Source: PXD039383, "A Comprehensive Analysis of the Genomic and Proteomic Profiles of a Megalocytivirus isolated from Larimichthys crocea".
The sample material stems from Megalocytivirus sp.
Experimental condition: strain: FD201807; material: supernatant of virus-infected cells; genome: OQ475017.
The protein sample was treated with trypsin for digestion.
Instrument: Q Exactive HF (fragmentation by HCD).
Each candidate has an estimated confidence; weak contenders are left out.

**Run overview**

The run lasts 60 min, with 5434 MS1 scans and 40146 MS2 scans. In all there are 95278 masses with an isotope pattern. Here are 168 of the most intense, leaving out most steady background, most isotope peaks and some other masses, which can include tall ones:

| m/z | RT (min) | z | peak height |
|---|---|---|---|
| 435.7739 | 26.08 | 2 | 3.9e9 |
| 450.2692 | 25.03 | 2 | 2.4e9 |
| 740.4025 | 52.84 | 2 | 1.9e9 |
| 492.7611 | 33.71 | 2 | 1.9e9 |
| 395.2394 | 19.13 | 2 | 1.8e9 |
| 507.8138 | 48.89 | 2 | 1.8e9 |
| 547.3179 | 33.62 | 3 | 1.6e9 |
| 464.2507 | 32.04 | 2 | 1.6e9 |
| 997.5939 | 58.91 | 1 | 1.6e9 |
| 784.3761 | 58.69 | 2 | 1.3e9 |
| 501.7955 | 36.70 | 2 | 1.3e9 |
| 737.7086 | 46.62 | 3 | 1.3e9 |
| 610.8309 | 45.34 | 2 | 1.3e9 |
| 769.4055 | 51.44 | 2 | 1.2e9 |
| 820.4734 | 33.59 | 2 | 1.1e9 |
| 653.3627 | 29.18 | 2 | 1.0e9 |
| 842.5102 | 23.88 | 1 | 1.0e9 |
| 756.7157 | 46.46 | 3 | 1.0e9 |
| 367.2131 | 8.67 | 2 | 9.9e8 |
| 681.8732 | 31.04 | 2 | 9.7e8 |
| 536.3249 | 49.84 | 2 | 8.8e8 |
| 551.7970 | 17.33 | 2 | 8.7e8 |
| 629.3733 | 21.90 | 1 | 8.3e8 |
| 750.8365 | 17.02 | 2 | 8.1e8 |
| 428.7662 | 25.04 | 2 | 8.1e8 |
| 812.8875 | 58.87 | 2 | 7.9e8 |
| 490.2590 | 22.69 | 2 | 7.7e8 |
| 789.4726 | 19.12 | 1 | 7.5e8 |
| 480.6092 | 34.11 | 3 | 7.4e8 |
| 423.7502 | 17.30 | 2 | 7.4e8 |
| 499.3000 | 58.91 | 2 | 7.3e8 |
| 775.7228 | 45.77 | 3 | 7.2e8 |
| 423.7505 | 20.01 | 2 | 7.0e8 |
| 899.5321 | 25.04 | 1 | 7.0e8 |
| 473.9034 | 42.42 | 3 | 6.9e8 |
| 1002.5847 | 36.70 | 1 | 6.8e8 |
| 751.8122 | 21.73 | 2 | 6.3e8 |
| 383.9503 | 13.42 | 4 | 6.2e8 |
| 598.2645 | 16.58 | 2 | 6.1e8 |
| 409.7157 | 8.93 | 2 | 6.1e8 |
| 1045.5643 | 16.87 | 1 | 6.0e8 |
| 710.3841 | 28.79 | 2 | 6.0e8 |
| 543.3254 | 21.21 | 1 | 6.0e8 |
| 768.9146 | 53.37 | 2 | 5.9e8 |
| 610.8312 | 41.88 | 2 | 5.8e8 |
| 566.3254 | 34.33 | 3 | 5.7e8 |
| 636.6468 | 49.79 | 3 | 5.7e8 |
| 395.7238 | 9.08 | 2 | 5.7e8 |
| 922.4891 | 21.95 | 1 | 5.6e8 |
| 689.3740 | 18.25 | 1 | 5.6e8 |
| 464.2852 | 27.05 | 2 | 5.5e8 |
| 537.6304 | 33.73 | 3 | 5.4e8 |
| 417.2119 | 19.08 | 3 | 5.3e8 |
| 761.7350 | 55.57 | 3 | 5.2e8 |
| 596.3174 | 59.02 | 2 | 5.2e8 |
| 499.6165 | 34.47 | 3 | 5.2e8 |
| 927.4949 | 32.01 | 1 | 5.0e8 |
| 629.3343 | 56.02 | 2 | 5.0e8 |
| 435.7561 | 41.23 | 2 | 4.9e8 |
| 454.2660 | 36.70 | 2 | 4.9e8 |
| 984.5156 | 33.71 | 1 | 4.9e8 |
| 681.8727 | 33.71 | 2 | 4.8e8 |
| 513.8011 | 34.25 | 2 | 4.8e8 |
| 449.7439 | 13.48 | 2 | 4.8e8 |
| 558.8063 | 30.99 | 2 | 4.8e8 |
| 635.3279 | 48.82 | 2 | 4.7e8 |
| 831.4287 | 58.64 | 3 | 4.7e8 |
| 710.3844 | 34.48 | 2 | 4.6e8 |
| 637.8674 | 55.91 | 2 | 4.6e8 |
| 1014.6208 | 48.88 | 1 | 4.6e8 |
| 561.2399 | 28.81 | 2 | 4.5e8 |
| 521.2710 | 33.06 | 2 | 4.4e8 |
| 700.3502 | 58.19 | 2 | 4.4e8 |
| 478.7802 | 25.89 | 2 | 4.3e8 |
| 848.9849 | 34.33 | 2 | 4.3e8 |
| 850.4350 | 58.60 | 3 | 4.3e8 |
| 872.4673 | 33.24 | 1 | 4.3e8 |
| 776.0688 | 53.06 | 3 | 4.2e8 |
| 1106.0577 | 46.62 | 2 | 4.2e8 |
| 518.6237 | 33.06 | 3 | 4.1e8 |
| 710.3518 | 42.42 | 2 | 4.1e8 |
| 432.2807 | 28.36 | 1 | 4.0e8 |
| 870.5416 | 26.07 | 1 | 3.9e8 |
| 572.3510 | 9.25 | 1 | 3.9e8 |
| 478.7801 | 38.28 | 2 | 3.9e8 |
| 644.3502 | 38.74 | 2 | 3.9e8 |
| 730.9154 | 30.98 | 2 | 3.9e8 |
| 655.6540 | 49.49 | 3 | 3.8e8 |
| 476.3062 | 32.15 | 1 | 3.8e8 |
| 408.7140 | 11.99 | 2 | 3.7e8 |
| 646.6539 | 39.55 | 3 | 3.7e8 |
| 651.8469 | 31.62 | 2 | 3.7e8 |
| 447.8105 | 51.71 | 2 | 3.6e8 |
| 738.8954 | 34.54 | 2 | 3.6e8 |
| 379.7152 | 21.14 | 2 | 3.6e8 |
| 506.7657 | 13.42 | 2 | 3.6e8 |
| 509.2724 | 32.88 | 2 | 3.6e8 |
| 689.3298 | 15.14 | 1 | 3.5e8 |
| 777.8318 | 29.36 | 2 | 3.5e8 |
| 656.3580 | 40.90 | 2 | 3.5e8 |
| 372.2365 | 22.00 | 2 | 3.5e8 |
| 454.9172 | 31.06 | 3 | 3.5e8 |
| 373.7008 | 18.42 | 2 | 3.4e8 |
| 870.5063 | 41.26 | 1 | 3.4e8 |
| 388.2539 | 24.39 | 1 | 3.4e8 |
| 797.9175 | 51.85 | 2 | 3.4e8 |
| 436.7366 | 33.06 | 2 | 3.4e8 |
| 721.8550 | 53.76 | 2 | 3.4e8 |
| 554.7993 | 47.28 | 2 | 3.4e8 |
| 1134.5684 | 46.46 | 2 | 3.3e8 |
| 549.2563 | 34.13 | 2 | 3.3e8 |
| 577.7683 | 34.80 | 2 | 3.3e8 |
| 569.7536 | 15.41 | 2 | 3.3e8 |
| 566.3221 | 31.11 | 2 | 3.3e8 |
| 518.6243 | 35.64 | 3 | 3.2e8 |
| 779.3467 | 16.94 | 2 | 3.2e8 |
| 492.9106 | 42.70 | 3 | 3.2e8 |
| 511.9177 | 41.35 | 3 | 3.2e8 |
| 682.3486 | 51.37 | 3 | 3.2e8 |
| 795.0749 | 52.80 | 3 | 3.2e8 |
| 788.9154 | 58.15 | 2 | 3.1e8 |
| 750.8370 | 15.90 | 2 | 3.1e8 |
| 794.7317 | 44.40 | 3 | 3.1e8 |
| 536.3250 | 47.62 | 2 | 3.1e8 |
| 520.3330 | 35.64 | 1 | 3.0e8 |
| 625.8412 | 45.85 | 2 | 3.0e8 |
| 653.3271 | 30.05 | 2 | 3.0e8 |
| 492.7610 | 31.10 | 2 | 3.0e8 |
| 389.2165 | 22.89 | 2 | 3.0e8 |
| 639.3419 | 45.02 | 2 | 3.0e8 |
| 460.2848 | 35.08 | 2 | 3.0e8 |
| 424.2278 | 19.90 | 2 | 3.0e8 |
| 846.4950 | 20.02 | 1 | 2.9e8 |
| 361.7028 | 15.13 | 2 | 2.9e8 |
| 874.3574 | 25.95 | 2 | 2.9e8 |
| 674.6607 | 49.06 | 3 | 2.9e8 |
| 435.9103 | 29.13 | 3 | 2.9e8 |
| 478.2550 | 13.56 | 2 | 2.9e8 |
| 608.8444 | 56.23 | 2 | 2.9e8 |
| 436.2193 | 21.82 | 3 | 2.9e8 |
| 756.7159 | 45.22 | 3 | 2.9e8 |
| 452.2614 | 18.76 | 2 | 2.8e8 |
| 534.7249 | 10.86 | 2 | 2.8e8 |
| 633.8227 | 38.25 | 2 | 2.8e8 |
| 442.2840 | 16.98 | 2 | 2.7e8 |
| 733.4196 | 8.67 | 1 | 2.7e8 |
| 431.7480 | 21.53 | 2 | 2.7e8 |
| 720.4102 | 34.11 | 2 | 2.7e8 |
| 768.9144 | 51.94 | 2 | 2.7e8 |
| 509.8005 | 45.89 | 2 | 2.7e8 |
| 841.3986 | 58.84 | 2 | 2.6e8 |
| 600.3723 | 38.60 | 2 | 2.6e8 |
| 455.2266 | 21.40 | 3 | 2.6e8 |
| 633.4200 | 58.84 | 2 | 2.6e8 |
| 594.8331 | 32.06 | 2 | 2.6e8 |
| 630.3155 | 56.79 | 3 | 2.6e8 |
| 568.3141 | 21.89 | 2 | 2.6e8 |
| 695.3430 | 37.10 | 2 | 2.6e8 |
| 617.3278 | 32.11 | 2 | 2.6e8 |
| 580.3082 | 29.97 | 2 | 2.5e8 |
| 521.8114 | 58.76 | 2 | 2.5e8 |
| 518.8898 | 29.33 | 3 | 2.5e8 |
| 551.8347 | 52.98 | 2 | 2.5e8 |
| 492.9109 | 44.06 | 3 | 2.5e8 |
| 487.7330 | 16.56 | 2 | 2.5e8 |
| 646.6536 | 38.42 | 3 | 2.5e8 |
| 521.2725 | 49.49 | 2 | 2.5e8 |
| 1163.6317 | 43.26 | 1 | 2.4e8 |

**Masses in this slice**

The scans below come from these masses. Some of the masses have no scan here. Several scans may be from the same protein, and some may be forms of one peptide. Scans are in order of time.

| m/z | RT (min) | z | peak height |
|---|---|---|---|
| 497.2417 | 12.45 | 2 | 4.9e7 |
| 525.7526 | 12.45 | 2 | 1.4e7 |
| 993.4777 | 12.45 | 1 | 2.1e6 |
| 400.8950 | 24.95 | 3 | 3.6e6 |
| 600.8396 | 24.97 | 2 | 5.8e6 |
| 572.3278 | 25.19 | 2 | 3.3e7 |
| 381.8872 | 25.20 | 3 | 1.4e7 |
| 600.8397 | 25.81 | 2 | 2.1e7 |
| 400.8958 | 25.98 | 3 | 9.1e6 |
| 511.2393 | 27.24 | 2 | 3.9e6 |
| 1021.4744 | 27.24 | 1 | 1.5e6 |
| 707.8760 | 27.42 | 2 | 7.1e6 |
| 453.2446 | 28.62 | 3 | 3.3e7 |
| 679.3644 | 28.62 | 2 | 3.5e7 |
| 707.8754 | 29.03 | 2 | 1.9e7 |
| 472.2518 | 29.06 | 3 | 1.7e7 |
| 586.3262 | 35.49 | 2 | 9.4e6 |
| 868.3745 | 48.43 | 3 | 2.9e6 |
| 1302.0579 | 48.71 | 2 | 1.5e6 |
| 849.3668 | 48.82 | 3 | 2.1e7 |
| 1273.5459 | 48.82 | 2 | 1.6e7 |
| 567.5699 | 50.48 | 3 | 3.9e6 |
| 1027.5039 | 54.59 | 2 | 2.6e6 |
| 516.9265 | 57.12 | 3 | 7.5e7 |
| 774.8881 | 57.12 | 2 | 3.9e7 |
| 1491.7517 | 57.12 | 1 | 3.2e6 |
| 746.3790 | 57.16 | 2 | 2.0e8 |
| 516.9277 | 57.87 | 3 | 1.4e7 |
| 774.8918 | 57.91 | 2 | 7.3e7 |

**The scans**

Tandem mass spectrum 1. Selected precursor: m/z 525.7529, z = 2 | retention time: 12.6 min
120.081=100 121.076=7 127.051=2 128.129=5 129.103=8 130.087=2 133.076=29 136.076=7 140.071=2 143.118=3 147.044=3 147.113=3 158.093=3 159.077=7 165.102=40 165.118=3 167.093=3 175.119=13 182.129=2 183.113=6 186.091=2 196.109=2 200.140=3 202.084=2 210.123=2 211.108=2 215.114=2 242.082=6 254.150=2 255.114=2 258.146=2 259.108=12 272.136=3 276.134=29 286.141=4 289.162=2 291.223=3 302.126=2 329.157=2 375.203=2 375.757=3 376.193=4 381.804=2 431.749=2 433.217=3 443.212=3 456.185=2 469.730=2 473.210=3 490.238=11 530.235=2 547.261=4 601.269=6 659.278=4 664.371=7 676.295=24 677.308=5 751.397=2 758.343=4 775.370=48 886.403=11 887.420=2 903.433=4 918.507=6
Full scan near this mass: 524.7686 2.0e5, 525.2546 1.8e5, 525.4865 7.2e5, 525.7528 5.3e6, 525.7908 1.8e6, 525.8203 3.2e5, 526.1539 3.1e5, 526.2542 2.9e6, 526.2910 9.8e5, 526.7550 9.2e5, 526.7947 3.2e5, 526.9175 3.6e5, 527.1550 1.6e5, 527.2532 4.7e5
Peaks accounted for: 175.119 y1 +R, 289.162 y2 +N, 376.193 y3 +S, 490.238 y4 +N, 775.370 y6 +VE[Carbamidomethyl], 903.433 y7 +Q, 276.134 b2 +FQ, 375.203 b3 +V, 158.093 y1-NH3, 272.136 y2-NH3, 473.210 y4-NH3, 659.278 y5-NH3, 758.343 y6-NH3, 886.403 y7-NH3, 443.212 y7-H2O++, 259.108 b2-NH3, 202.084 int. NS, 258.146 int. VE[Carbamidomethyl]-CO, 286.141 int. VE[Carbamidomethyl], 120.081 imm F
Best match: FQVE[Carbamidomethyl]NSNR
Probability: 75%
Lower-ranked matches: none of these [25%]

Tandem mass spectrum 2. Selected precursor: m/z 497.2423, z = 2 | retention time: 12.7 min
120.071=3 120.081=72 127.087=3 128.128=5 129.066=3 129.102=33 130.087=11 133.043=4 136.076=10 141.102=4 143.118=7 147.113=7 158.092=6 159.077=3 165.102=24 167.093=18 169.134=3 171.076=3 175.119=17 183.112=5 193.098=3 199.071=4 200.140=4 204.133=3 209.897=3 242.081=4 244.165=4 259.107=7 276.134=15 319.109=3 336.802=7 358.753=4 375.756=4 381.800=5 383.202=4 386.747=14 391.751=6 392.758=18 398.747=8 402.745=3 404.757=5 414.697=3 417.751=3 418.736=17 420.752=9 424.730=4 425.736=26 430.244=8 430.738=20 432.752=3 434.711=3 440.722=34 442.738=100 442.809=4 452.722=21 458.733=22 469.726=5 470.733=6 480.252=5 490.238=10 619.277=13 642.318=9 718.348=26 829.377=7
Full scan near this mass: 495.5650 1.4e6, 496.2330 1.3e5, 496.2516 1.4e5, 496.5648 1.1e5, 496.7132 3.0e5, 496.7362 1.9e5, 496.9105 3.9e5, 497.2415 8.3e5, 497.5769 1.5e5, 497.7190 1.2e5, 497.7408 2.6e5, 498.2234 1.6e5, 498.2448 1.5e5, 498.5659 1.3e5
Peaks accounted for: 175.119 y1 +R, 490.238 y4 +NSN, 619.277 y5 +E, 718.348 y6 +V, 276.134 b2 +FQ, 158.092 y1-NH3, 829.377 y7-NH3, 414.697 y7-H2O++, 259.107 b2-NH3, 120.081 imm F
Best match: FQVENSNR
Probability: 95%

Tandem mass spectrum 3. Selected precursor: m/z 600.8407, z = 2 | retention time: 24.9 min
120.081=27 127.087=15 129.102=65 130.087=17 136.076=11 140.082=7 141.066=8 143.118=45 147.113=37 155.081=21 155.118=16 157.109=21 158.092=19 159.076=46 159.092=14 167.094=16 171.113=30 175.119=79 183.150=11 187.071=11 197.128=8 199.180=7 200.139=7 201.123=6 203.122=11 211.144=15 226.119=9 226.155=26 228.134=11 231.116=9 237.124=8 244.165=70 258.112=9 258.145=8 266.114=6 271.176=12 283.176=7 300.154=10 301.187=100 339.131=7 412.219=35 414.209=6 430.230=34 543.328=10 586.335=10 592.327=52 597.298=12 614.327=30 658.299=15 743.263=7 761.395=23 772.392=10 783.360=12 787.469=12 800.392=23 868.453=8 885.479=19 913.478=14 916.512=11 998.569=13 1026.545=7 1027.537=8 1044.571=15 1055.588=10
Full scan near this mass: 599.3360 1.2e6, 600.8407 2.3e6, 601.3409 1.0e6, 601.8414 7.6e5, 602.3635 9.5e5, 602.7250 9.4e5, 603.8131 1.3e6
Peaks accounted for: 175.119 y1 +R, 787.469 y6, 916.512 y7 +E, 1044.571 y8 +Q, 414.209 b3 +RQE, 614.327 b5 +SL, 800.392 b6 +E[Carbamidomethyl], 913.478 b7 +L, 157.109 y1-H2O, 158.092 y1-NH3, 271.176 y2-NH3, 1027.537 y8-NH3, 597.298 b5-NH3, 783.360 b6-NH3, 586.335 a5, 772.392 a6, 885.479 a7, 592.327 p-NH3++
Best match: RQESLE[Carbamidomethyl]LIR
Probability: 90%

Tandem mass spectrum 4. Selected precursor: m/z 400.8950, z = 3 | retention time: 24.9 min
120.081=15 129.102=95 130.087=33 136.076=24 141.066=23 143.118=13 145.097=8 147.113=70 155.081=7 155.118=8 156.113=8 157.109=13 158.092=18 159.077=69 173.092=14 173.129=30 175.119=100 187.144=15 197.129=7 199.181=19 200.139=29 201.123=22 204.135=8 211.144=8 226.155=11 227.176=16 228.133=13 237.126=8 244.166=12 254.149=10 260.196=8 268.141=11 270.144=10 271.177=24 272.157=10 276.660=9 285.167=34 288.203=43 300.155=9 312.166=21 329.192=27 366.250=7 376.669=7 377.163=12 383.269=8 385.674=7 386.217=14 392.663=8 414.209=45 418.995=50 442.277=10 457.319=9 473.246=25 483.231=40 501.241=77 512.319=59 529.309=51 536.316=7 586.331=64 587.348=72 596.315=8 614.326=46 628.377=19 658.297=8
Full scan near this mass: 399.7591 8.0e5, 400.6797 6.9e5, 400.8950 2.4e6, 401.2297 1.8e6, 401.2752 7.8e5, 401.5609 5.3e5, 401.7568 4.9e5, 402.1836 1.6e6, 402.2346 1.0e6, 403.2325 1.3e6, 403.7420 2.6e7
The same neutral mass as scan 3, in a different charge state and at about the same time. Shared peaks include scan 3's b3, b5 and y1.
Peaks accounted for: 175.119 y1 +R, 288.203 y2 +I, 587.348 y4 +E[Carbamidomethyl]L, 285.167 b2 +RQ, 414.209 b3 +E, 501.241 b4 +S, 614.326 b5 +L, 157.109 y1-H2O, 158.092 y1-NH3, 271.177 y2-NH3, 268.141 b2-NH3, 483.231 b4-H2O, 596.315 b5-H2O, 386.217 a3, 473.246 a4, 586.331 a5
Best match: RQESLE[Carbamidomethyl]LIR
Probability: 75%
Lower-ranked matches: none of these [25%]

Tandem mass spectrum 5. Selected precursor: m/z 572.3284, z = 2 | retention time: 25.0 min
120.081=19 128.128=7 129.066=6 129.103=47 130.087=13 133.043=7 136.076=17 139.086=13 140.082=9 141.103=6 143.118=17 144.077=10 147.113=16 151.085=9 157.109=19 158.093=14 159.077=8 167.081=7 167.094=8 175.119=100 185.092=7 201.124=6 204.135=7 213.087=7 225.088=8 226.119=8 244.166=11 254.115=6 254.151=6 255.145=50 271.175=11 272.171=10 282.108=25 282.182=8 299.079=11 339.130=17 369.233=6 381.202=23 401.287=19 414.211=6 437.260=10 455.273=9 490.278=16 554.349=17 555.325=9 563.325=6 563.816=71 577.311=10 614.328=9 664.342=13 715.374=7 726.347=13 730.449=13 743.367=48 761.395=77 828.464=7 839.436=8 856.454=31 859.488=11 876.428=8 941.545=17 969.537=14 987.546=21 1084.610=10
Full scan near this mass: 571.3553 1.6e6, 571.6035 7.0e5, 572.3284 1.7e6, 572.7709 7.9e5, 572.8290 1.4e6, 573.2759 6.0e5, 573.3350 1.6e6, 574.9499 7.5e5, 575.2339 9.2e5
Against scan 3, this peptide measures about 57.02 Da lighter. Recurring here: scan 3's b3, b5 and y1. Moved by the same mass: that scan's b6 to 743.367, b7 to 856.454, y6 to 730.449, y7 to 859.488, y8 to 987.546.
Peaks accounted for: 175.119 y1 +R, 401.287 y3 +LI, 730.449 y6 +SLE, 859.488 y7 +E, 987.546 y8 +Q, 414.211 b3 +RQE, 614.328 b5 +SL, 743.367 b6 +E, 856.454 b7 +L, 969.537 b8 +I, 157.109 y1-H2O, 158.093 y1-NH3, 271.175 y2-NH3, 726.347 b6-NH3, 715.374 a6, 941.545 a8, 563.325 p-H2O++, 563.816 p-NH3++
Best match: RQESLELIR
Probability: 99%

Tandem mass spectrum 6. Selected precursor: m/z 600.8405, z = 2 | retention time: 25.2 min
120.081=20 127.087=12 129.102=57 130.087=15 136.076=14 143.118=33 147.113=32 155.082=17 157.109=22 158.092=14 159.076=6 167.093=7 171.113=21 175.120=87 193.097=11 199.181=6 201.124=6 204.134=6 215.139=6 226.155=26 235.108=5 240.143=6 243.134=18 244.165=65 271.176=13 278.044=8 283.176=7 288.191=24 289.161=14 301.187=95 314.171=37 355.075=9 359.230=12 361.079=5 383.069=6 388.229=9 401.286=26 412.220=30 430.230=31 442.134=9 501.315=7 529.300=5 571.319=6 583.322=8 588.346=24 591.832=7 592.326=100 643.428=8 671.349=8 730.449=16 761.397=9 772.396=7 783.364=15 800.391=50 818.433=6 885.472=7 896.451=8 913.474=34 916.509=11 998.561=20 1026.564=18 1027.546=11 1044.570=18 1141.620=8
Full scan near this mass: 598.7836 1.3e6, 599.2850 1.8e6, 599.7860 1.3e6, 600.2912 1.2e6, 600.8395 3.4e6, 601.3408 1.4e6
Same precursor as scan 3 and at about the same time. A modification may sit on another residue here, which would move the fragments between the two sites. Recurring here: that scan's b6, b7, y1, y7 and y8.
Peaks accounted for: 175.120 y1 +R, 401.286 y3 +LI, 730.449 y6 +SLE, 916.509 y7 +E[Carbamidomethyl], 1044.570 y8 +Q, 671.349 b5, 800.391 b6 +E, 913.474 b7 +L, 1026.564 b8 +I, 157.109 y1-H2O, 158.092 y1-NH3, 271.176 y2-NH3, 1027.546 y8-NH3, 783.364 b6-NH3, 896.451 b7-NH3, 772.396 a6, 998.561 a8, 591.832 p-H2O++, 592.326 p-NH3++
Best match: RQE[Carbamidomethyl]SLELIR
Probability: 90%

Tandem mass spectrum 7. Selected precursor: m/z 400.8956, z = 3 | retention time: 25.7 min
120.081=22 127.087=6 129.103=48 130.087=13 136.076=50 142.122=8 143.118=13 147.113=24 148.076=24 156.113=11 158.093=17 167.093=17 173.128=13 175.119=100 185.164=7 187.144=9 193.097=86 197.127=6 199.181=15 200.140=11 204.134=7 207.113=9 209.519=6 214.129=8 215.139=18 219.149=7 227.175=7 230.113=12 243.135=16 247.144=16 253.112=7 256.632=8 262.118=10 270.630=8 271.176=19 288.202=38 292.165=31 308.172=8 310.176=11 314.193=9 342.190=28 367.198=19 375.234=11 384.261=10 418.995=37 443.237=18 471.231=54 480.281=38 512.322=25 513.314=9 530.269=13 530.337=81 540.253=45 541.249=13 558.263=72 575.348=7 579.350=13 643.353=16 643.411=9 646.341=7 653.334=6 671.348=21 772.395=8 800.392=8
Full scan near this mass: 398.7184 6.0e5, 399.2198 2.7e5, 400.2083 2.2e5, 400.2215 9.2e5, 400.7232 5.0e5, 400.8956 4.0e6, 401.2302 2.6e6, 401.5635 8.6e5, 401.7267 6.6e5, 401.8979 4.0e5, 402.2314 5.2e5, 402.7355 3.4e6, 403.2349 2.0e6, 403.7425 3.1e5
Same neutral mass as scan 6, at another charge. A modification may sit on another residue here, which would move the fragments between the two sites. The peaks in common include scan 6's b5, b6 and y1.
Peaks accounted for: 175.119 y1 +R, 288.202 y2 +I, 530.337 y4 +EL, 643.411 y5 +L, 214.129 b1 +[Carbamidomethyl]-R, 342.190 b2 +Q, 471.231 b3 +E, 558.263 b4 +S, 671.348 b5 +L, 800.392 b6 +E, 158.093 y1-NH3, 271.176 y2-NH3, 384.261 y3-NH3, 512.322 y4-H2O, 540.253 b4-H2O, 270.630 b4-H2O++, 653.334 b5-H2O, 314.193 a2, 443.237 a3, 530.269 a4, 643.353 a5, 772.395 a6, 199.181 int. LI-CO, 215.139 int. LE-CO, 227.175 int. LI, 243.135 int. LE
Best match: [Carbamidomethyl]-RQESLELIR
Probability: 85%
Lower-ranked matches: none of these [15%]

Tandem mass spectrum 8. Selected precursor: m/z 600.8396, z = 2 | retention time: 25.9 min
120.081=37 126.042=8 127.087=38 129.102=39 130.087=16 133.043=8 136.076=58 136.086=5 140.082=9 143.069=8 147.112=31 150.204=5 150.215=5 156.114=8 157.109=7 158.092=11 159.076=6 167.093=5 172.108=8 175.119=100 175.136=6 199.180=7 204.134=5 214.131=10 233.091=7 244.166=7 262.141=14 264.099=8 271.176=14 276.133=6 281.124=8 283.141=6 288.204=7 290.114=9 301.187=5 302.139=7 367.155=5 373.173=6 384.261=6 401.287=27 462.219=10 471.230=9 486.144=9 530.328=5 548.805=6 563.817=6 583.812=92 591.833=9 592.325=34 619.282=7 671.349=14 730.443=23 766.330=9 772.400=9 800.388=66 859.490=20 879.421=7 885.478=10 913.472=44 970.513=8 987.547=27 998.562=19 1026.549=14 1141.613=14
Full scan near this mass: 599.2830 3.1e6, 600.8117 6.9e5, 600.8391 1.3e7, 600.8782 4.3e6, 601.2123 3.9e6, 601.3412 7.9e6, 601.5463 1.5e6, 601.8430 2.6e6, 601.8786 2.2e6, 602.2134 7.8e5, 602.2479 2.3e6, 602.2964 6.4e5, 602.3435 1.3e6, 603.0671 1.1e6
Same neutral mass as scan 7, in a different charge state and at about the same time. Shared peaks include that scan's b1, b3, b5, b6, y1, y2 and y4.
Peaks accounted for: 175.119 y1 +R, 288.204 y2 +I, 401.287 y3 +L, 530.328 y4 +E, 730.443 y6 +SL, 859.490 y7 +E, 987.547 y8 +Q, 214.131 b1 +[Carbamidomethyl]-R, 471.230 b3 +QE, 671.349 b5 +SL, 800.388 b6 +E, 913.472 b7 +L, 1026.549 b8 +I, 157.109 y1-H2O, 158.092 y1-NH3, 271.176 y2-NH3, 384.261 y3-NH3, 970.513 y8-NH3, 772.400 a6, 885.478 a7, 998.562 a8, 591.833 p-H2O++, 592.325 p-NH3++
Best match: [Carbamidomethyl]-RQESLELIR
Probability: 75%
Lower-ranked matches: none of these [25%]

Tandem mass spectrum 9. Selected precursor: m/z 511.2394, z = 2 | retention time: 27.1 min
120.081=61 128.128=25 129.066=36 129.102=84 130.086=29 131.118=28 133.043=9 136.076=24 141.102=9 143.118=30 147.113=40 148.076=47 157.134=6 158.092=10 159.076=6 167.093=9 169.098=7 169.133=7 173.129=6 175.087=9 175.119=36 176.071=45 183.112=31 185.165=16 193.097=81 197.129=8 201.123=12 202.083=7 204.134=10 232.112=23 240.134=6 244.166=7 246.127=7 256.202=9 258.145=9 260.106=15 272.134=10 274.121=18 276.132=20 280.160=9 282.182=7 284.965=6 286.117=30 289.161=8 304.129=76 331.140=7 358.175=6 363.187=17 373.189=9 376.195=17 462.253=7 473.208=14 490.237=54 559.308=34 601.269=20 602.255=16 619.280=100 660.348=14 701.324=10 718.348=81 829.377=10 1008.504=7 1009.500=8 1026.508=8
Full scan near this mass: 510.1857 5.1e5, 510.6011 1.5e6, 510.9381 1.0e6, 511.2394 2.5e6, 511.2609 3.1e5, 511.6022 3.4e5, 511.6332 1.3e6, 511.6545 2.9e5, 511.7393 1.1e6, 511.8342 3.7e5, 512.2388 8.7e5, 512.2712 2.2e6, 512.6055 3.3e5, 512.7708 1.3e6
Against scan 2, this peptide measures about 27.99 Da heavier. The peaks in common include that scan's y1, y4, y5 and y6. Moved by the same mass: that scan's b2 to 304.129.
Peaks accounted for: 175.119 y1 +R, 289.161 y2 +N, 376.195 y3 +S, 490.237 y4 +N, 619.280 y5 +E, 718.348 y6 +V, 176.071 b1 +[Formyl]-F, 304.129 b2 +Q, 158.092 y1-NH3, 272.134 y2-NH3, 473.208 y4-NH3, 601.269 y5-H2O, 602.255 y5-NH3, 701.324 y6-NH3, 829.377 y7-NH3, 286.117 b2-H2O, 148.076 a1, 276.132 a2, 202.083 int. NS, 120.081 imm F
Best match: [Formyl]-FQVENSNR
Probability: 90%

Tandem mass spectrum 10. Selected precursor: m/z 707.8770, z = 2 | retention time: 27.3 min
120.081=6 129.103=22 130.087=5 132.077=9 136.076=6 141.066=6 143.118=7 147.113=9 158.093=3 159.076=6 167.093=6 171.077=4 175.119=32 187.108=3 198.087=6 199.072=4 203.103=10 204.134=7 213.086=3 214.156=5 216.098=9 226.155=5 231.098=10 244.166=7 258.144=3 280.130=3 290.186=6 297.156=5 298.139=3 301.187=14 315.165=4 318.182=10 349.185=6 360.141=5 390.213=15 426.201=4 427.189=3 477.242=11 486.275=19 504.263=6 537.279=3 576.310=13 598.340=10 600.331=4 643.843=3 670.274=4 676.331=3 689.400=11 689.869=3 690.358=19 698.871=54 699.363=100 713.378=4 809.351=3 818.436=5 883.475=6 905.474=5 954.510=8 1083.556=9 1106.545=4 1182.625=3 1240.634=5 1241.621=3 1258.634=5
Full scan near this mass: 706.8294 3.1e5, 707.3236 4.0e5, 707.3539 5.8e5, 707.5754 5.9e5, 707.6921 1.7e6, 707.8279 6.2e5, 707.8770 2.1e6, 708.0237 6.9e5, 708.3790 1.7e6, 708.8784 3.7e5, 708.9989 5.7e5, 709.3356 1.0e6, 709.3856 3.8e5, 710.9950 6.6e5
Peaks accounted for: 175.119 y1 +R, 486.275 y8++, 600.331 y10++ +VE, 643.843 y11++ +S, 216.098 b2 +QS, 315.165 b3 +V, 1240.634 b11, 158.093 y1-NH3, 598.340 y5-NH3, 883.475 y7-NH3, 954.510 y8-NH3, 1083.556 y9-NH3, 1182.625 y10-NH3, 198.087 b2-H2O, 199.072 b2-NH3, 297.156 b3-H2O, 298.139 b3-NH3, 426.201 b4-H2O, 427.189 b4-NH3, 670.274 b6-NH3, 698.871 p-H2O++, 699.363 p-NH3++, 187.108 int. SV
Best match: QSVEAD[Carbamidomethyl]INGLRR
Probability: 40%
Lower-ranked matches: none of these [60%]

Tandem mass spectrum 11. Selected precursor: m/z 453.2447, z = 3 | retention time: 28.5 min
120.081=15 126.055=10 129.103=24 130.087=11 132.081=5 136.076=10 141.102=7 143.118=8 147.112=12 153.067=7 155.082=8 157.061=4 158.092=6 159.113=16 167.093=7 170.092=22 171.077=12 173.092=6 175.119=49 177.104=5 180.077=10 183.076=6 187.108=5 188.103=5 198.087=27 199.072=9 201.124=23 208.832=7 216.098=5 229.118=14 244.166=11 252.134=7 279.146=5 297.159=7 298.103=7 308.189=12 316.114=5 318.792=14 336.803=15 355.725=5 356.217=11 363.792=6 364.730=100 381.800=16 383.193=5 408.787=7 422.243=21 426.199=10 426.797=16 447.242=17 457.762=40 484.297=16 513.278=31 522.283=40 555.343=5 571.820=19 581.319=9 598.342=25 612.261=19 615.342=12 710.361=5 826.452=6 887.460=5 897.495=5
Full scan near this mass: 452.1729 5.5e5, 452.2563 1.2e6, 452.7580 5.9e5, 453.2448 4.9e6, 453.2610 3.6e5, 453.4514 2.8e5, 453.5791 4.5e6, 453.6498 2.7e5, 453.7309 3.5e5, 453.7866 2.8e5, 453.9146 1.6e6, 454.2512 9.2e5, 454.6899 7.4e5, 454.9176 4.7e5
Peaks accounted for: 175.119 y1 +R, 308.189 y5++, 364.730 y6++ +I, 422.243 y7++ +D, 457.762 y8++ +A, 522.283 y9++ +E, 571.820 y10++ +V, 216.098 b2 +QS, 158.092 y1-NH3, 484.297 y4-NH3, 598.342 y5-NH3, 356.217 y6-NH3++, 826.452 y7-NH3, 897.495 y8-NH3, 513.278 y9-H2O++, 198.087 b2-H2O, 199.072 b2-NH3, 297.159 b3-H2O, 426.199 b4-H2O, 612.261 b6-H2O, 188.103 a2, 447.242 p-H2O+++, 159.113 int. SV-CO, 187.108 int. SV, 201.124 int. VE-CO, 229.118 int. VE, 298.103 int. EAD-H2O, 316.114 int. EAD
Best match: QSVEADINGLRR
Probability: 99%

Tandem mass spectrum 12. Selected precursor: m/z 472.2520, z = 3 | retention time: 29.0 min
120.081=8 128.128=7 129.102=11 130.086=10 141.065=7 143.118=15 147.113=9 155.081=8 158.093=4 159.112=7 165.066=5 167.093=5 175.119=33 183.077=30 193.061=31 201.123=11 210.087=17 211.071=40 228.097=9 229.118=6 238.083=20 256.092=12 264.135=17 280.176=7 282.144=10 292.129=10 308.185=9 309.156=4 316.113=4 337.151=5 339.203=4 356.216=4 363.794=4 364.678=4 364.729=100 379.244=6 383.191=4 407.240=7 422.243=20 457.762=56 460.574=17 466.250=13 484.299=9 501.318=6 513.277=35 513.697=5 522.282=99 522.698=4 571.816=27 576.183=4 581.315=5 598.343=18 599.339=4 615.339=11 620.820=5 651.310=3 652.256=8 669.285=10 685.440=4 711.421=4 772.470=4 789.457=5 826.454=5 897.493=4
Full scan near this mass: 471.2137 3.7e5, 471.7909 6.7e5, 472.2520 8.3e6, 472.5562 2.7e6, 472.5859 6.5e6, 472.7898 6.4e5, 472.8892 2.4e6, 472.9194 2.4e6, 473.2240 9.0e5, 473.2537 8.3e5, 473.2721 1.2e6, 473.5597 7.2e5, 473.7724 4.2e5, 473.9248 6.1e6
Compared with scan 11, the neutral mass is about 57.02 Da heavier. Shared peaks include that scan's y1, y5++, y6++, y7++, y8++, y9++ and y10++.
Peaks accounted for: 175.119 y1 +R, 308.185 y5++, 364.729 y6++ +I, 422.243 y7++ +D, 457.762 y8++ +A, 522.282 y9++ +E, 571.816 y10++ +V, 615.339 y11++ +S, 620.820 b11++, 484.299 y4-NH3, 598.343 y5-NH3, 711.421 y6-NH3, 356.216 y6-NH3++, 826.454 y7-NH3, 897.493 y8-NH3, 513.277 y9-H2O++, 256.092 b2-NH3, 669.285 b6-H2O, 158.093 a1, 466.250 p-H2O+++, 201.123 int. VE-CO, 229.118 int. VE, 316.113 int. EAD
Best match: [Carbamidomethyl]-QSVEADINGLRR
Probability: 85%
Lower-ranked matches: none of these [15%]

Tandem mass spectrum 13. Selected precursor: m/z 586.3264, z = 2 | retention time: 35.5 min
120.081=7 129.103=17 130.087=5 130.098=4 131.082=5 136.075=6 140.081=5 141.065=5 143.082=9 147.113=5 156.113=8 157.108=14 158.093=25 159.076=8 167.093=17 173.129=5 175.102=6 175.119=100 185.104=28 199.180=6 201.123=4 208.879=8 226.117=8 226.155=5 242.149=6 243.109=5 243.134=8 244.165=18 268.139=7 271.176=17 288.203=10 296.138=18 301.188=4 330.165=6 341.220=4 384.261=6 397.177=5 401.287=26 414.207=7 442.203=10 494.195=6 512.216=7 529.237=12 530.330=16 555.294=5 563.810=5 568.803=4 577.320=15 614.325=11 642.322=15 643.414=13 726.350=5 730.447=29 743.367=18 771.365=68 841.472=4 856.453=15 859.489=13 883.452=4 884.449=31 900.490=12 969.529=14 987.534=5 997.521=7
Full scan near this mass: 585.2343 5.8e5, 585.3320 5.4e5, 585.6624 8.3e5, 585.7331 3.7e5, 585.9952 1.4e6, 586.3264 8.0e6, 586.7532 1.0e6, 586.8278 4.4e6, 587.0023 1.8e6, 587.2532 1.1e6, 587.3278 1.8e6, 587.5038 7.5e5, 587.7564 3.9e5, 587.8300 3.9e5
Relative to scan 5, the neutral mass is about 28.00 Da heavier. The peaks in common include that scan's y1, y3, y6 and y7. Moved by the same mass: scan 5's b3 to 442.203, b5 to 642.322, b6 to 771.365, b7 to 884.449.
Peaks accounted for: 175.119 y1 +R, 288.203 y2 +I, 401.287 y3 +L, 530.330 y4 +E, 643.414 y5 +L, 730.447 y6 +S, 859.489 y7 +E, 185.104 b1 +[Formyl]-R, 442.203 b3 +QE, 529.237 b4 +S, 642.322 b5 +L, 771.365 b6 +E, 884.449 b7 +L, 158.093 y1-NH3, 271.176 y2-NH3, 384.261 y3-NH3, 841.472 y7-H2O, 969.529 y8-H2O, 296.138 b2-NH3, 157.108 a1, 414.207 a3, 614.325 a5, 743.367 a6, 856.453 a7, 577.320 p-H2O++, 173.129 int. SL-CO, 201.123 int. SL, 243.134 int. LE, 330.165 int. ESL
Best match: [Formyl]-RQESLELIR
Probability: 85%
Lower-ranked matches: none of these [15%]

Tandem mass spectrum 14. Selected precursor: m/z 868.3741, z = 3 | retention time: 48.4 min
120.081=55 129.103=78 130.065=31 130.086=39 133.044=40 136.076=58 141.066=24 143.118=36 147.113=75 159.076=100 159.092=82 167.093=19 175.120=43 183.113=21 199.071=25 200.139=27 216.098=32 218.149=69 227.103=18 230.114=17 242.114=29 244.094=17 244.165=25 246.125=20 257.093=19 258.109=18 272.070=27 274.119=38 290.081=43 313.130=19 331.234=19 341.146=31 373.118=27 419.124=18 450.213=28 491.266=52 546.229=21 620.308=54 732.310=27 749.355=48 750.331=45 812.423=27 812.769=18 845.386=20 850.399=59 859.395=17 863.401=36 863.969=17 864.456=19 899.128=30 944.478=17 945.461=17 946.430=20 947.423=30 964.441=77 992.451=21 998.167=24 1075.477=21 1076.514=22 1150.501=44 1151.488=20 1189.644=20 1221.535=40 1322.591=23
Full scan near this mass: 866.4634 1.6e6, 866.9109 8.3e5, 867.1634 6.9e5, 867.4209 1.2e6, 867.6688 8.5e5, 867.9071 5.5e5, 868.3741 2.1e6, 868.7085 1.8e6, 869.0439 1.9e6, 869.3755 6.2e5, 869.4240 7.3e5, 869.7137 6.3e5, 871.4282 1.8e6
Peaks accounted for: 147.113 y1 +K, 218.149 y2 +A, 331.234 y3 +I, 491.266 y4 +C[Carbamidomethyl], 620.308 y5 +E, 749.355 y6 +E, 850.399 y7 +T, 964.441 y8 +N, 1150.501 y9 +E[Carbamidomethyl], 1221.535 y10 +A, 1322.591 y11 +T, 274.119 b2 +WS, 750.331 b8, 863.401 b9 +I, 992.451 b10 +E, 129.103 y1-H2O, 130.086 y1-NH3, 200.139 y2-H2O, 946.430 y8-H2O, 947.423 y8-NH3, 313.130 b3-H2O, 732.310 b8-H2O, 845.386 b9-H2O, 246.125 a2, 216.098 int. NT, 230.114 int. AE[Carbamidomethyl]-CO, 258.109 int. AE[Carbamidomethyl], 272.070 int. EC[Carbamidomethyl]-H2O, 290.081 int. EC[Carbamidomethyl], 419.124 int. EC[Carbamidomethyl]E, 120.081 imm F, 133.044 imm C(cam), 159.092 imm W
Best match: WSGFSGGAIEC[Carbamidomethyl]ETAE[Carbamidomethyl]NTEEC[Carbamidomethyl]IAK
Probability: 90%

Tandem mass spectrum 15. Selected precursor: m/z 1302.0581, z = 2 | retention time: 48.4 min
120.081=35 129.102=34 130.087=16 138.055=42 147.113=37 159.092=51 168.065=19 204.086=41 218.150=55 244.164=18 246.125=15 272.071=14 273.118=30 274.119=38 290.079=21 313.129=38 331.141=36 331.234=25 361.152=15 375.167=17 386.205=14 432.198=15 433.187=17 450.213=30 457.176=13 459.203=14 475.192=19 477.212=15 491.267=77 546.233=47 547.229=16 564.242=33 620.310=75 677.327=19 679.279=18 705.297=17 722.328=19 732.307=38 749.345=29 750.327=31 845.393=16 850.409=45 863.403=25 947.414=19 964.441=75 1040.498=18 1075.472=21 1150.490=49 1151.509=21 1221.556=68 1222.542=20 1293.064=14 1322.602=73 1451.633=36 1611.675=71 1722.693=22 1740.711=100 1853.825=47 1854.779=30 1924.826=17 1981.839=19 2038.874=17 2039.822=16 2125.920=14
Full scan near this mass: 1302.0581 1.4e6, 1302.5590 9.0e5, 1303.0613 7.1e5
Same neutral mass as scan 14, at another charge and at about the same time. The peaks in common include scan 14's y4, y5, y6, y7, y8, y9, y10 and y11.
Peaks accounted for: 147.113 y1 +K, 218.150 y2 +A, 331.234 y3 +I, 491.267 y4 +C[Carbamidomethyl], 620.310 y5 +E, 749.345 y6 +E, 850.409 y7 +T, 964.441 y8 +N, 1150.490 y9 +E[Carbamidomethyl], 1221.556 y10 +A, 1322.602 y11 +T, 1451.633 y12 +E, 1611.675 y13 +C[Carbamidomethyl], 1740.711 y14 +E, 1853.825 y15 +I, 1924.826 y16 +A, 1981.839 y17 +G, 2038.874 y18 +G, 2125.920 y19 +S, 274.119 b2 +WS, 331.141 b3 +G, 679.279 b7, 750.327 b8 +A, 863.403 b9 +I, 1854.779 b17, 129.102 y1-H2O, 130.087 y1-NH3, 947.414 y8-NH3, 1722.693 y14-H2O, 313.129 b3-H2O, 547.229 b5-H2O, 732.307 b8-H2O, 845.393 b9-H2O, 246.125 a2, 722.328 a8, 1293.064 p-H2O++, 272.071 int. EC[Carbamidomethyl]-H2O, 273.118 int. SGGA, 290.079 int. EC[Carbamidomethyl], 120.081 imm F, 159.092 imm W
Best match: WSGFSGGAIEC[Carbamidomethyl]ETAE[Carbamidomethyl]NTEEC[Carbamidomethyl]IAK
Probability: 85%
Lower-ranked matches: none of these [15%]

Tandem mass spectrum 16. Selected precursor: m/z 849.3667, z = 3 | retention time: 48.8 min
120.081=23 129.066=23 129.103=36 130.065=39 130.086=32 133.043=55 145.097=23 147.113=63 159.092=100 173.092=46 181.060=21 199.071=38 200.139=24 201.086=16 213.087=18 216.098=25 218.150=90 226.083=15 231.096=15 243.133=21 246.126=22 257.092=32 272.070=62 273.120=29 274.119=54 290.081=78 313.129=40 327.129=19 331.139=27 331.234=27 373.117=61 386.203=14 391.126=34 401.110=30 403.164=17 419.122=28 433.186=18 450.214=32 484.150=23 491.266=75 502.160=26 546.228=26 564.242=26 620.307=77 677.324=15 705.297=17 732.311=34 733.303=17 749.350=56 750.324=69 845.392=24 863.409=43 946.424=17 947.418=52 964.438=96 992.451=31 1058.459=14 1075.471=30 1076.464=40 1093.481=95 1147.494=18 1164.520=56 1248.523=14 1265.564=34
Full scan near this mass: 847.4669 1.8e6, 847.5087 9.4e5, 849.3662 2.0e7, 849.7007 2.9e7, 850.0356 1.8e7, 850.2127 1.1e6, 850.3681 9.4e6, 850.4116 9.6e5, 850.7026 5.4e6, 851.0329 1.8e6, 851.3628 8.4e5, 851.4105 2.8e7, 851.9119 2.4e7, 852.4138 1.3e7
Compared with scan 14, the neutral mass is about 57.02 Da lighter. Recurring here: scan 14's b10, y1, y2, y3, y4, y5, y6 and y8. Moved by the same mass: scan 14's y9 to 1093.481, y10 to 1164.520, y11 to 1265.564.
Peaks accounted for: 147.113 y1 +K, 218.150 y2 +A, 331.234 y3 +I, 491.266 y4 +C[Carbamidomethyl], 620.307 y5 +E, 749.350 y6 +E, 964.438 y8 +NT, 1093.481 y9 +E, 1164.520 y10 +A, 1265.564 y11 +T, 274.119 b2 +WS, 331.139 b3 +G, 750.324 b8, 863.409 b9 +I, 992.451 b10 +E, 129.103 y1-H2O, 130.086 y1-NH3, 200.139 y2-H2O, 946.424 y8-H2O, 947.418 y8-NH3, 1075.471 y9-H2O, 1076.464 y9-NH3, 1147.494 y10-NH3, 313.129 b3-H2O, 732.311 b8-H2O, 845.392 b9-H2O, 246.126 a2, 129.066 int. GA, 145.097 int. TA-CO, 173.092 int. TA, 201.086 int. AE, 213.087 int. ET-H2O, 216.098 int. NT, 231.096 int. ET, 243.133 int. IE, 272.070 int. EC[Carbamidomethyl]-H2O, 273.120 int. SGGA, 290.081 int. EC[Carbamidomethyl], 373.117 int. C[Carbamidomethyl]ET-H2O, 391.126 int. C[Carbamidomethyl]ET, 401.110 int. EC[Carbamidomethyl]E-H2O, 403.164 int. IEC[Carbamidomethyl], 419.122 int. EC[Carbamidomethyl]E, 120.081 imm F, 133.043 imm C(cam), 159.092 imm W
Best match: WSGFSGGAIEC[Carbamidomethyl]ETAENTEEC[Carbamidomethyl]IAK
Probability: 99%

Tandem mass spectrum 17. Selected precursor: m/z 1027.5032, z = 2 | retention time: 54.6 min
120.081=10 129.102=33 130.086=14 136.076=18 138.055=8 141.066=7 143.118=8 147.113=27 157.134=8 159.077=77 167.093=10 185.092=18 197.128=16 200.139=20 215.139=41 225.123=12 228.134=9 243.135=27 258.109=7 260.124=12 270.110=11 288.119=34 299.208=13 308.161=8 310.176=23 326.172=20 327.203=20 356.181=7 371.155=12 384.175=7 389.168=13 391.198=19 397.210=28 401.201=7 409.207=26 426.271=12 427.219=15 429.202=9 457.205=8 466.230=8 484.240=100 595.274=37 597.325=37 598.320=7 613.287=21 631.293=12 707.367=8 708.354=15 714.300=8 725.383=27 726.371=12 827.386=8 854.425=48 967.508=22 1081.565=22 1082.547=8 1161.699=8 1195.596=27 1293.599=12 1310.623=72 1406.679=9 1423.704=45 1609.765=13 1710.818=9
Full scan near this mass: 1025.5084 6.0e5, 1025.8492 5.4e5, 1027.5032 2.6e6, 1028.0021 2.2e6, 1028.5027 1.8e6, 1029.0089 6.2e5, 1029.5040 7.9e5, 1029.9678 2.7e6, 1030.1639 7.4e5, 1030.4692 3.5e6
Peaks accounted for: 147.113 y1 +K, 310.176 y2 +Y, 397.210 y3 +S, 484.240 y4 +S, 597.325 y5 +I, 725.383 y6 +Q, 854.425 y7 +E, 967.508 y8 +I, 1195.596 y10 +NN, 1310.623 y11 +D, 1423.704 y12 +I, 1609.765 y13 +E[Carbamidomethyl], 1710.818 y14 +T, 243.135 b2 +EL, 631.293 b5 +TTE[Carbamidomethyl], 129.102 y1-H2O, 130.086 y1-NH3, 466.230 y4-H2O, 707.367 y6-H2O, 708.354 y6-NH3, 1293.599 y11-NH3, 1406.679 y12-NH3, 225.123 b2-H2O, 326.172 b3-H2O, 427.219 b4-H2O, 613.287 b5-H2O, 726.371 b6-H2O, 215.139 a2, 200.139 int. NI-CO, 228.134 int. NI, 258.109 int. EQ, 260.124 int. TE[Carbamidomethyl]-CO, 270.110 int. TE[Carbamidomethyl]-H2O, 288.119 int. TE[Carbamidomethyl], 371.155 int. TTE[Carbamidomethyl]-H2O, 389.168 int. TTE[Carbamidomethyl], 401.201 int. TE[Carbamidomethyl]I, 457.205 int. IDNN, 136.076 imm Y
Best match: ELTTE[Carbamidomethyl]IDNNIEQISSYK
Probability: 75%
Lower-ranked matches: none of these [25%]

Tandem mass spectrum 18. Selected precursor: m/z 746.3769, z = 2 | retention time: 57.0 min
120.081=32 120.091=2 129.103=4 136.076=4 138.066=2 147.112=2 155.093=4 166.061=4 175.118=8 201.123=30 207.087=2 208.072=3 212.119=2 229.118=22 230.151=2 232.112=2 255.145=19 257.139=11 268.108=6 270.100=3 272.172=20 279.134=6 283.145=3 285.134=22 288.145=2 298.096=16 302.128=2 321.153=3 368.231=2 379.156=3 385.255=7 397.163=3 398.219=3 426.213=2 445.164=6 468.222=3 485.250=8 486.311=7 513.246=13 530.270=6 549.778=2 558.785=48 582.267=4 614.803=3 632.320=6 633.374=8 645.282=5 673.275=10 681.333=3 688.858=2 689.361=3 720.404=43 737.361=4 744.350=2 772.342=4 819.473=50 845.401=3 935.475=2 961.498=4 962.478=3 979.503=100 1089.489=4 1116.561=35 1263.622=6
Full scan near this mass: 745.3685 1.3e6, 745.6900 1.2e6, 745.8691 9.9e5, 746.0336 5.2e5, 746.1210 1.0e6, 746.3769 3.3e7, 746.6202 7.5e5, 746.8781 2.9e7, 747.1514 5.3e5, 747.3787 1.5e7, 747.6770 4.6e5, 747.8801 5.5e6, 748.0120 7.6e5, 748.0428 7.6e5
Peaks accounted for: 175.118 y1 +R, 272.172 y2 +P, 385.255 y3 +L, 633.374 y5 +FT, 720.404 y6 +S, 819.473 y7 +V, 979.503 y8 +C[Carbamidomethyl], 1116.561 y9 +H, 558.785 y9++, 1263.622 y10 +F, 632.320 y10++, 688.858 y11++ +L, 229.118 b2 +DL, 513.246 b4 +FH, 673.275 b5 +C[Carbamidomethyl], 772.342 b6 +V, 255.145 y2-NH3, 368.231 y3-NH3, 961.498 y8-H2O, 962.478 y8-NH3, 549.778 y9-H2O++, 1089.489 b9-H2O, 201.123 a2, 485.250 a4, 645.282 a5, 744.350 a6, 257.139 int. FH-CO, 270.100 int. HC[Carbamidomethyl]-CO, 285.134 int. FH, 298.096 int. HC[Carbamidomethyl], 397.163 int. HC[Carbamidomethyl]V, 398.219 int. LFH, 445.164 int. FHC[Carbamidomethyl], 120.081 imm F, 689.361 y11++ iso1
Best match: DLFHC[Carbamidomethyl]VSFTLPR
Probability: 99%

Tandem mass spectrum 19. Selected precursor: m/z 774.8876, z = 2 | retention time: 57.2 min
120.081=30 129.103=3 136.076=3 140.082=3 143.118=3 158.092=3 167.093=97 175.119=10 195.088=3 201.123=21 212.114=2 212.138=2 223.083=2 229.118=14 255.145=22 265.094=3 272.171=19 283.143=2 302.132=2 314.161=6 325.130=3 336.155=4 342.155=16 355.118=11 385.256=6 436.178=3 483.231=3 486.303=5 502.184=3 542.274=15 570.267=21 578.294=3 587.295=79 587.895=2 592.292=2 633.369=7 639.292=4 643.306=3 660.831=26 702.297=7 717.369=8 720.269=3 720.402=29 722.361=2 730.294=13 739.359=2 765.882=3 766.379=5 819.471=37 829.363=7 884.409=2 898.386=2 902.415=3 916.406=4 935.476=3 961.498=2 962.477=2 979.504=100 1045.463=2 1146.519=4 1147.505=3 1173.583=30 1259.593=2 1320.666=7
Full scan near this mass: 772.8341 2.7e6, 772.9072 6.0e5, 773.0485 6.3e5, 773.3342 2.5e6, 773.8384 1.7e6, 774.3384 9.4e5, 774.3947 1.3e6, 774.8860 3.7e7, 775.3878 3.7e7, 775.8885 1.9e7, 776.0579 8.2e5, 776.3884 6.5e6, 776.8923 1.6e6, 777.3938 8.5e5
Relative to scan 18, this peptide measures about 57.02 Da heavier. The peaks in common include scan 18's b2, y1, y2, y3, y5, y6, y7 and y8. Moved by the same mass, divided by the ion's charge: scan 18's b4 to 570.267, b5 to 730.294, b6 to 829.363, y9 to 1173.583, y9++ to 587.295.
Peaks accounted for: 175.119 y1 +R, 272.171 y2 +P, 385.256 y3 +L, 486.303 y4 +T, 633.369 y5 +F, 720.402 y6 +S, 819.471 y7 +V, 979.504 y8 +C[Carbamidomethyl], 1173.583 y9 +H[Carbamidomethyl], 587.295 y9++, 660.831 y10++ +F, 717.369 y11++ +L, 229.118 b2 +DL, 570.267 b4 +FH[Carbamidomethyl], 730.294 b5 +C[Carbamidomethyl], 829.363 b6 +V, 916.406 b7 +S, 158.092 y1-NH3, 255.145 y2-NH3, 961.498 y8-H2O, 962.477 y8-NH3, 578.294 y9-H2O++, 898.386 b7-H2O, 1045.463 b8-H2O, 1259.593 b10-H2O, 201.123 a2, 542.274 a4, 702.297 a5, 765.882 p-H2O++, 766.379 p-NH3++, 314.161 int. FH[Carbamidomethyl]-CO, 336.155 int. SFT, 342.155 int. FH[Carbamidomethyl], 355.118 int. H[Carbamidomethyl]C[Carbamidomethyl], 502.184 int. FH[Carbamidomethyl]C[Carbamidomethyl], 120.081 imm F
Best match: DLFH[Carbamidomethyl]C[Carbamidomethyl]VSFTLPR
Probability: 90%

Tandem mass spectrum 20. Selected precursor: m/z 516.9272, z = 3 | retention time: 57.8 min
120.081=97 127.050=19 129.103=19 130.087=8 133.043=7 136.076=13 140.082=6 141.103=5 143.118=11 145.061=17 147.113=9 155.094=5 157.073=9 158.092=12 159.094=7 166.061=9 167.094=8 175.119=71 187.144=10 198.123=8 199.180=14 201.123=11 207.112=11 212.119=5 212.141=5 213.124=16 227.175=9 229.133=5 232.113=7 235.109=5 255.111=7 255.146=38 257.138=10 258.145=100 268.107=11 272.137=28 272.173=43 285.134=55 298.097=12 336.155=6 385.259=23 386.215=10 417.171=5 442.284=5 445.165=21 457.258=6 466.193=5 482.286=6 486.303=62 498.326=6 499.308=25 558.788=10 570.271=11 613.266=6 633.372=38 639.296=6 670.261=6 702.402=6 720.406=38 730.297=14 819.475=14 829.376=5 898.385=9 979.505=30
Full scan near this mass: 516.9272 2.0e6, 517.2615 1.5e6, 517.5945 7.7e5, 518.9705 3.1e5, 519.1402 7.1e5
Peaks accounted for: 175.119 y1 +R, 272.173 y2 +P, 385.259 y3 +L, 486.303 y4 +T, 633.372 y5 +F, 720.406 y6 +S, 819.475 y7 +V, 979.505 y8 +C[Carbamidomethyl], 558.788 y9++ +H, 570.271 b4, 730.297 b5 +C[Carbamidomethyl], 829.376 b6 +V, 639.296 b10++, 158.092 y1-NH3, 255.146 y2-NH3, 702.402 y6-H2O, 898.385 b7-H2O, 145.061 a1, 258.145 a2, 207.112 int. SF-CO, 235.109 int. SF, 257.138 int. FH-CO, 285.134 int. FH, 298.097 int. HC[Carbamidomethyl], 336.155 int. SFT, 445.165 int. FHC[Carbamidomethyl], 120.081 imm F, 133.043 imm C(cam)
Best match: [Carbamidomethyl]-DLFHC[Carbamidomethyl]VSFTLPR
Probability: 50%
Lower-ranked matches: D[Carbamidomethyl]LFHC[Carbamidomethyl]VSFTLPR [20%]; none of these [30%]
Too few site-determining ions to place the modification firmly.

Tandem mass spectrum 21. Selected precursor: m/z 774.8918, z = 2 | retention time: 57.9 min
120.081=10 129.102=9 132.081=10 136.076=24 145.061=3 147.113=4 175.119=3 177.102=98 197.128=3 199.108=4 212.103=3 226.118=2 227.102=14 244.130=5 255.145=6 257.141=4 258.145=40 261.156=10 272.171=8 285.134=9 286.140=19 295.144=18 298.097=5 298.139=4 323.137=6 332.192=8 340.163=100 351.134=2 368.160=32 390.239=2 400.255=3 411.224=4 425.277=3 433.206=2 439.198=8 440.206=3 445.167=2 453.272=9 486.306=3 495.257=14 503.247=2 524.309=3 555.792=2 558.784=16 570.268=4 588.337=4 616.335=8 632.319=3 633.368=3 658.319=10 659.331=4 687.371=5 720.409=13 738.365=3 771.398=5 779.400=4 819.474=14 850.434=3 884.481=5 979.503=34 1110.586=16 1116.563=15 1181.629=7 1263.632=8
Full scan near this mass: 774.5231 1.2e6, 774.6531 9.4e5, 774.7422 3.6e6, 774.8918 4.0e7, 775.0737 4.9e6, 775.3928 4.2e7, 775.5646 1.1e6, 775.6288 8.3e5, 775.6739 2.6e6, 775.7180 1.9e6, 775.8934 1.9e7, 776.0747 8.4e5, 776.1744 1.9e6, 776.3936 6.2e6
Peaks accounted for: 175.119 y1 +R, 272.171 y2 +P, 486.306 y4 +TL, 633.368 y5 +F, 720.409 y6 +S, 819.474 y7 +V, 979.503 y8 +C[Carbamidomethyl], 1116.563 y9 +H, 558.784 y9++, 1263.632 y10 +F, 632.319 y10++, 286.140 b2 +D[Carbamidomethyl]L, 433.206 b3 +F, 570.268 b4 +H, 255.145 y2-NH3, 145.061 a1, 258.145 a2, 445.167 int. FHC[Carbamidomethyl], 120.081 imm F
Best match: D[Carbamidomethyl]LFHC[Carbamidomethyl]VSFTLPR
Probability: 25%
Lower-ranked matches: [Carbamidomethyl]-DLFHC[Carbamidomethyl]VSFTLPR [15%]; none of these [60%]
Too few site-determining ions to place the modification firmly.

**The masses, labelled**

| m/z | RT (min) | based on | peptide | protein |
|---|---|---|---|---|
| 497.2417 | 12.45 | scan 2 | FQVENSNR | - |
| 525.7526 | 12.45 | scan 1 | FQVE[Carbamidomethyl]NSNR (uncertain) | - |
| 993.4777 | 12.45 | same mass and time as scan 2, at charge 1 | FQVENSNR | - |
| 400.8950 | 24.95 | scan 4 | RQESLE[Carbamidomethyl]LIR (uncertain) | - |
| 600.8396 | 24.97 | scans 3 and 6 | RQESLE[Carbamidomethyl]LIR | - |
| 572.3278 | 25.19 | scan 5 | RQESLELIR | - |
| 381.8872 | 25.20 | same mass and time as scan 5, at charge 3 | RQESLELIR | - |
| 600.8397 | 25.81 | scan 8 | [Carbamidomethyl]-RQESLELIR (uncertain) | - |
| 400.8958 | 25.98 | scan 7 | [Carbamidomethyl]-RQESLELIR | - |
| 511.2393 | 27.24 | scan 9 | [Formyl]-FQVENSNR | - |
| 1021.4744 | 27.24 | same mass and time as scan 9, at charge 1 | [Formyl]-FQVENSNR | - |
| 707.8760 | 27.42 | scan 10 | QSVEAD[Carbamidomethyl]INGLRR (only a guess) | KRT10 of Homo sapiens (or a close relative), a contaminant, if the peptide is right |
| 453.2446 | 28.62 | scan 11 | QSVEADINGLRR | KRT10 of Homo sapiens (or a close relative), a contaminant |
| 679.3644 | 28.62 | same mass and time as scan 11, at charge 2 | QSVEADINGLRR | KRT10 of Homo sapiens (or a close relative), a contaminant |
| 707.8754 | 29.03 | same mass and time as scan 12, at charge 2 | [Carbamidomethyl]-QSVEADINGLRR | KRT10 of Homo sapiens (or a close relative), a contaminant |
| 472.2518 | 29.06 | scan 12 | [Carbamidomethyl]-QSVEADINGLRR | KRT10 of Homo sapiens (or a close relative), a contaminant |
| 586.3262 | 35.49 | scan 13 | [Formyl]-RQESLELIR | - |
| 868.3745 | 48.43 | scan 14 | WSGFSGGAIEC[Carbamidomethyl]ETAE[Carbamidomethyl]NTEEC[Carbamidomethyl]IAK | - |
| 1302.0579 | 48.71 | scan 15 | WSGFSGGAIEC[Carbamidomethyl]ETAE[Carbamidomethyl]NTEEC[Carbamidomethyl]IAK | - |
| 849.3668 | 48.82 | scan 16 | WSGFSGGAIEC[Carbamidomethyl]ETAENTEEC[Carbamidomethyl]IAK | - |
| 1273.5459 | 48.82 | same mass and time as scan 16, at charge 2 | WSGFSGGAIEC[Carbamidomethyl]ETAENTEEC[Carbamidomethyl]IAK | - |
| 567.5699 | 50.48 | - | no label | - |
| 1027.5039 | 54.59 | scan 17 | ELTTE[Carbamidomethyl]IDNNIEQISSYK (uncertain) | KRT10 of Homo sapiens (or a close relative), a contaminant, if the peptide is right |
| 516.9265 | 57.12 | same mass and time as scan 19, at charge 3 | DLFH[Carbamidomethyl]C[Carbamidomethyl]VSFTLPR | - |
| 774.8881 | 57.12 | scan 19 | DLFH[Carbamidomethyl]C[Carbamidomethyl]VSFTLPR | - |
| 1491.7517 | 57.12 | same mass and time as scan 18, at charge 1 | DLFHC[Carbamidomethyl]VSFTLPR | - |
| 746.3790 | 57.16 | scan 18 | DLFHC[Carbamidomethyl]VSFTLPR | - |
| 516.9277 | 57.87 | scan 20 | [Carbamidomethyl]-DLFHC[Carbamidomethyl]VSFTLPR (only a guess) | - |
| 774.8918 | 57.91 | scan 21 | D[Carbamidomethyl]LFHC[Carbamidomethyl]VSFTLPR (only a guess) | - |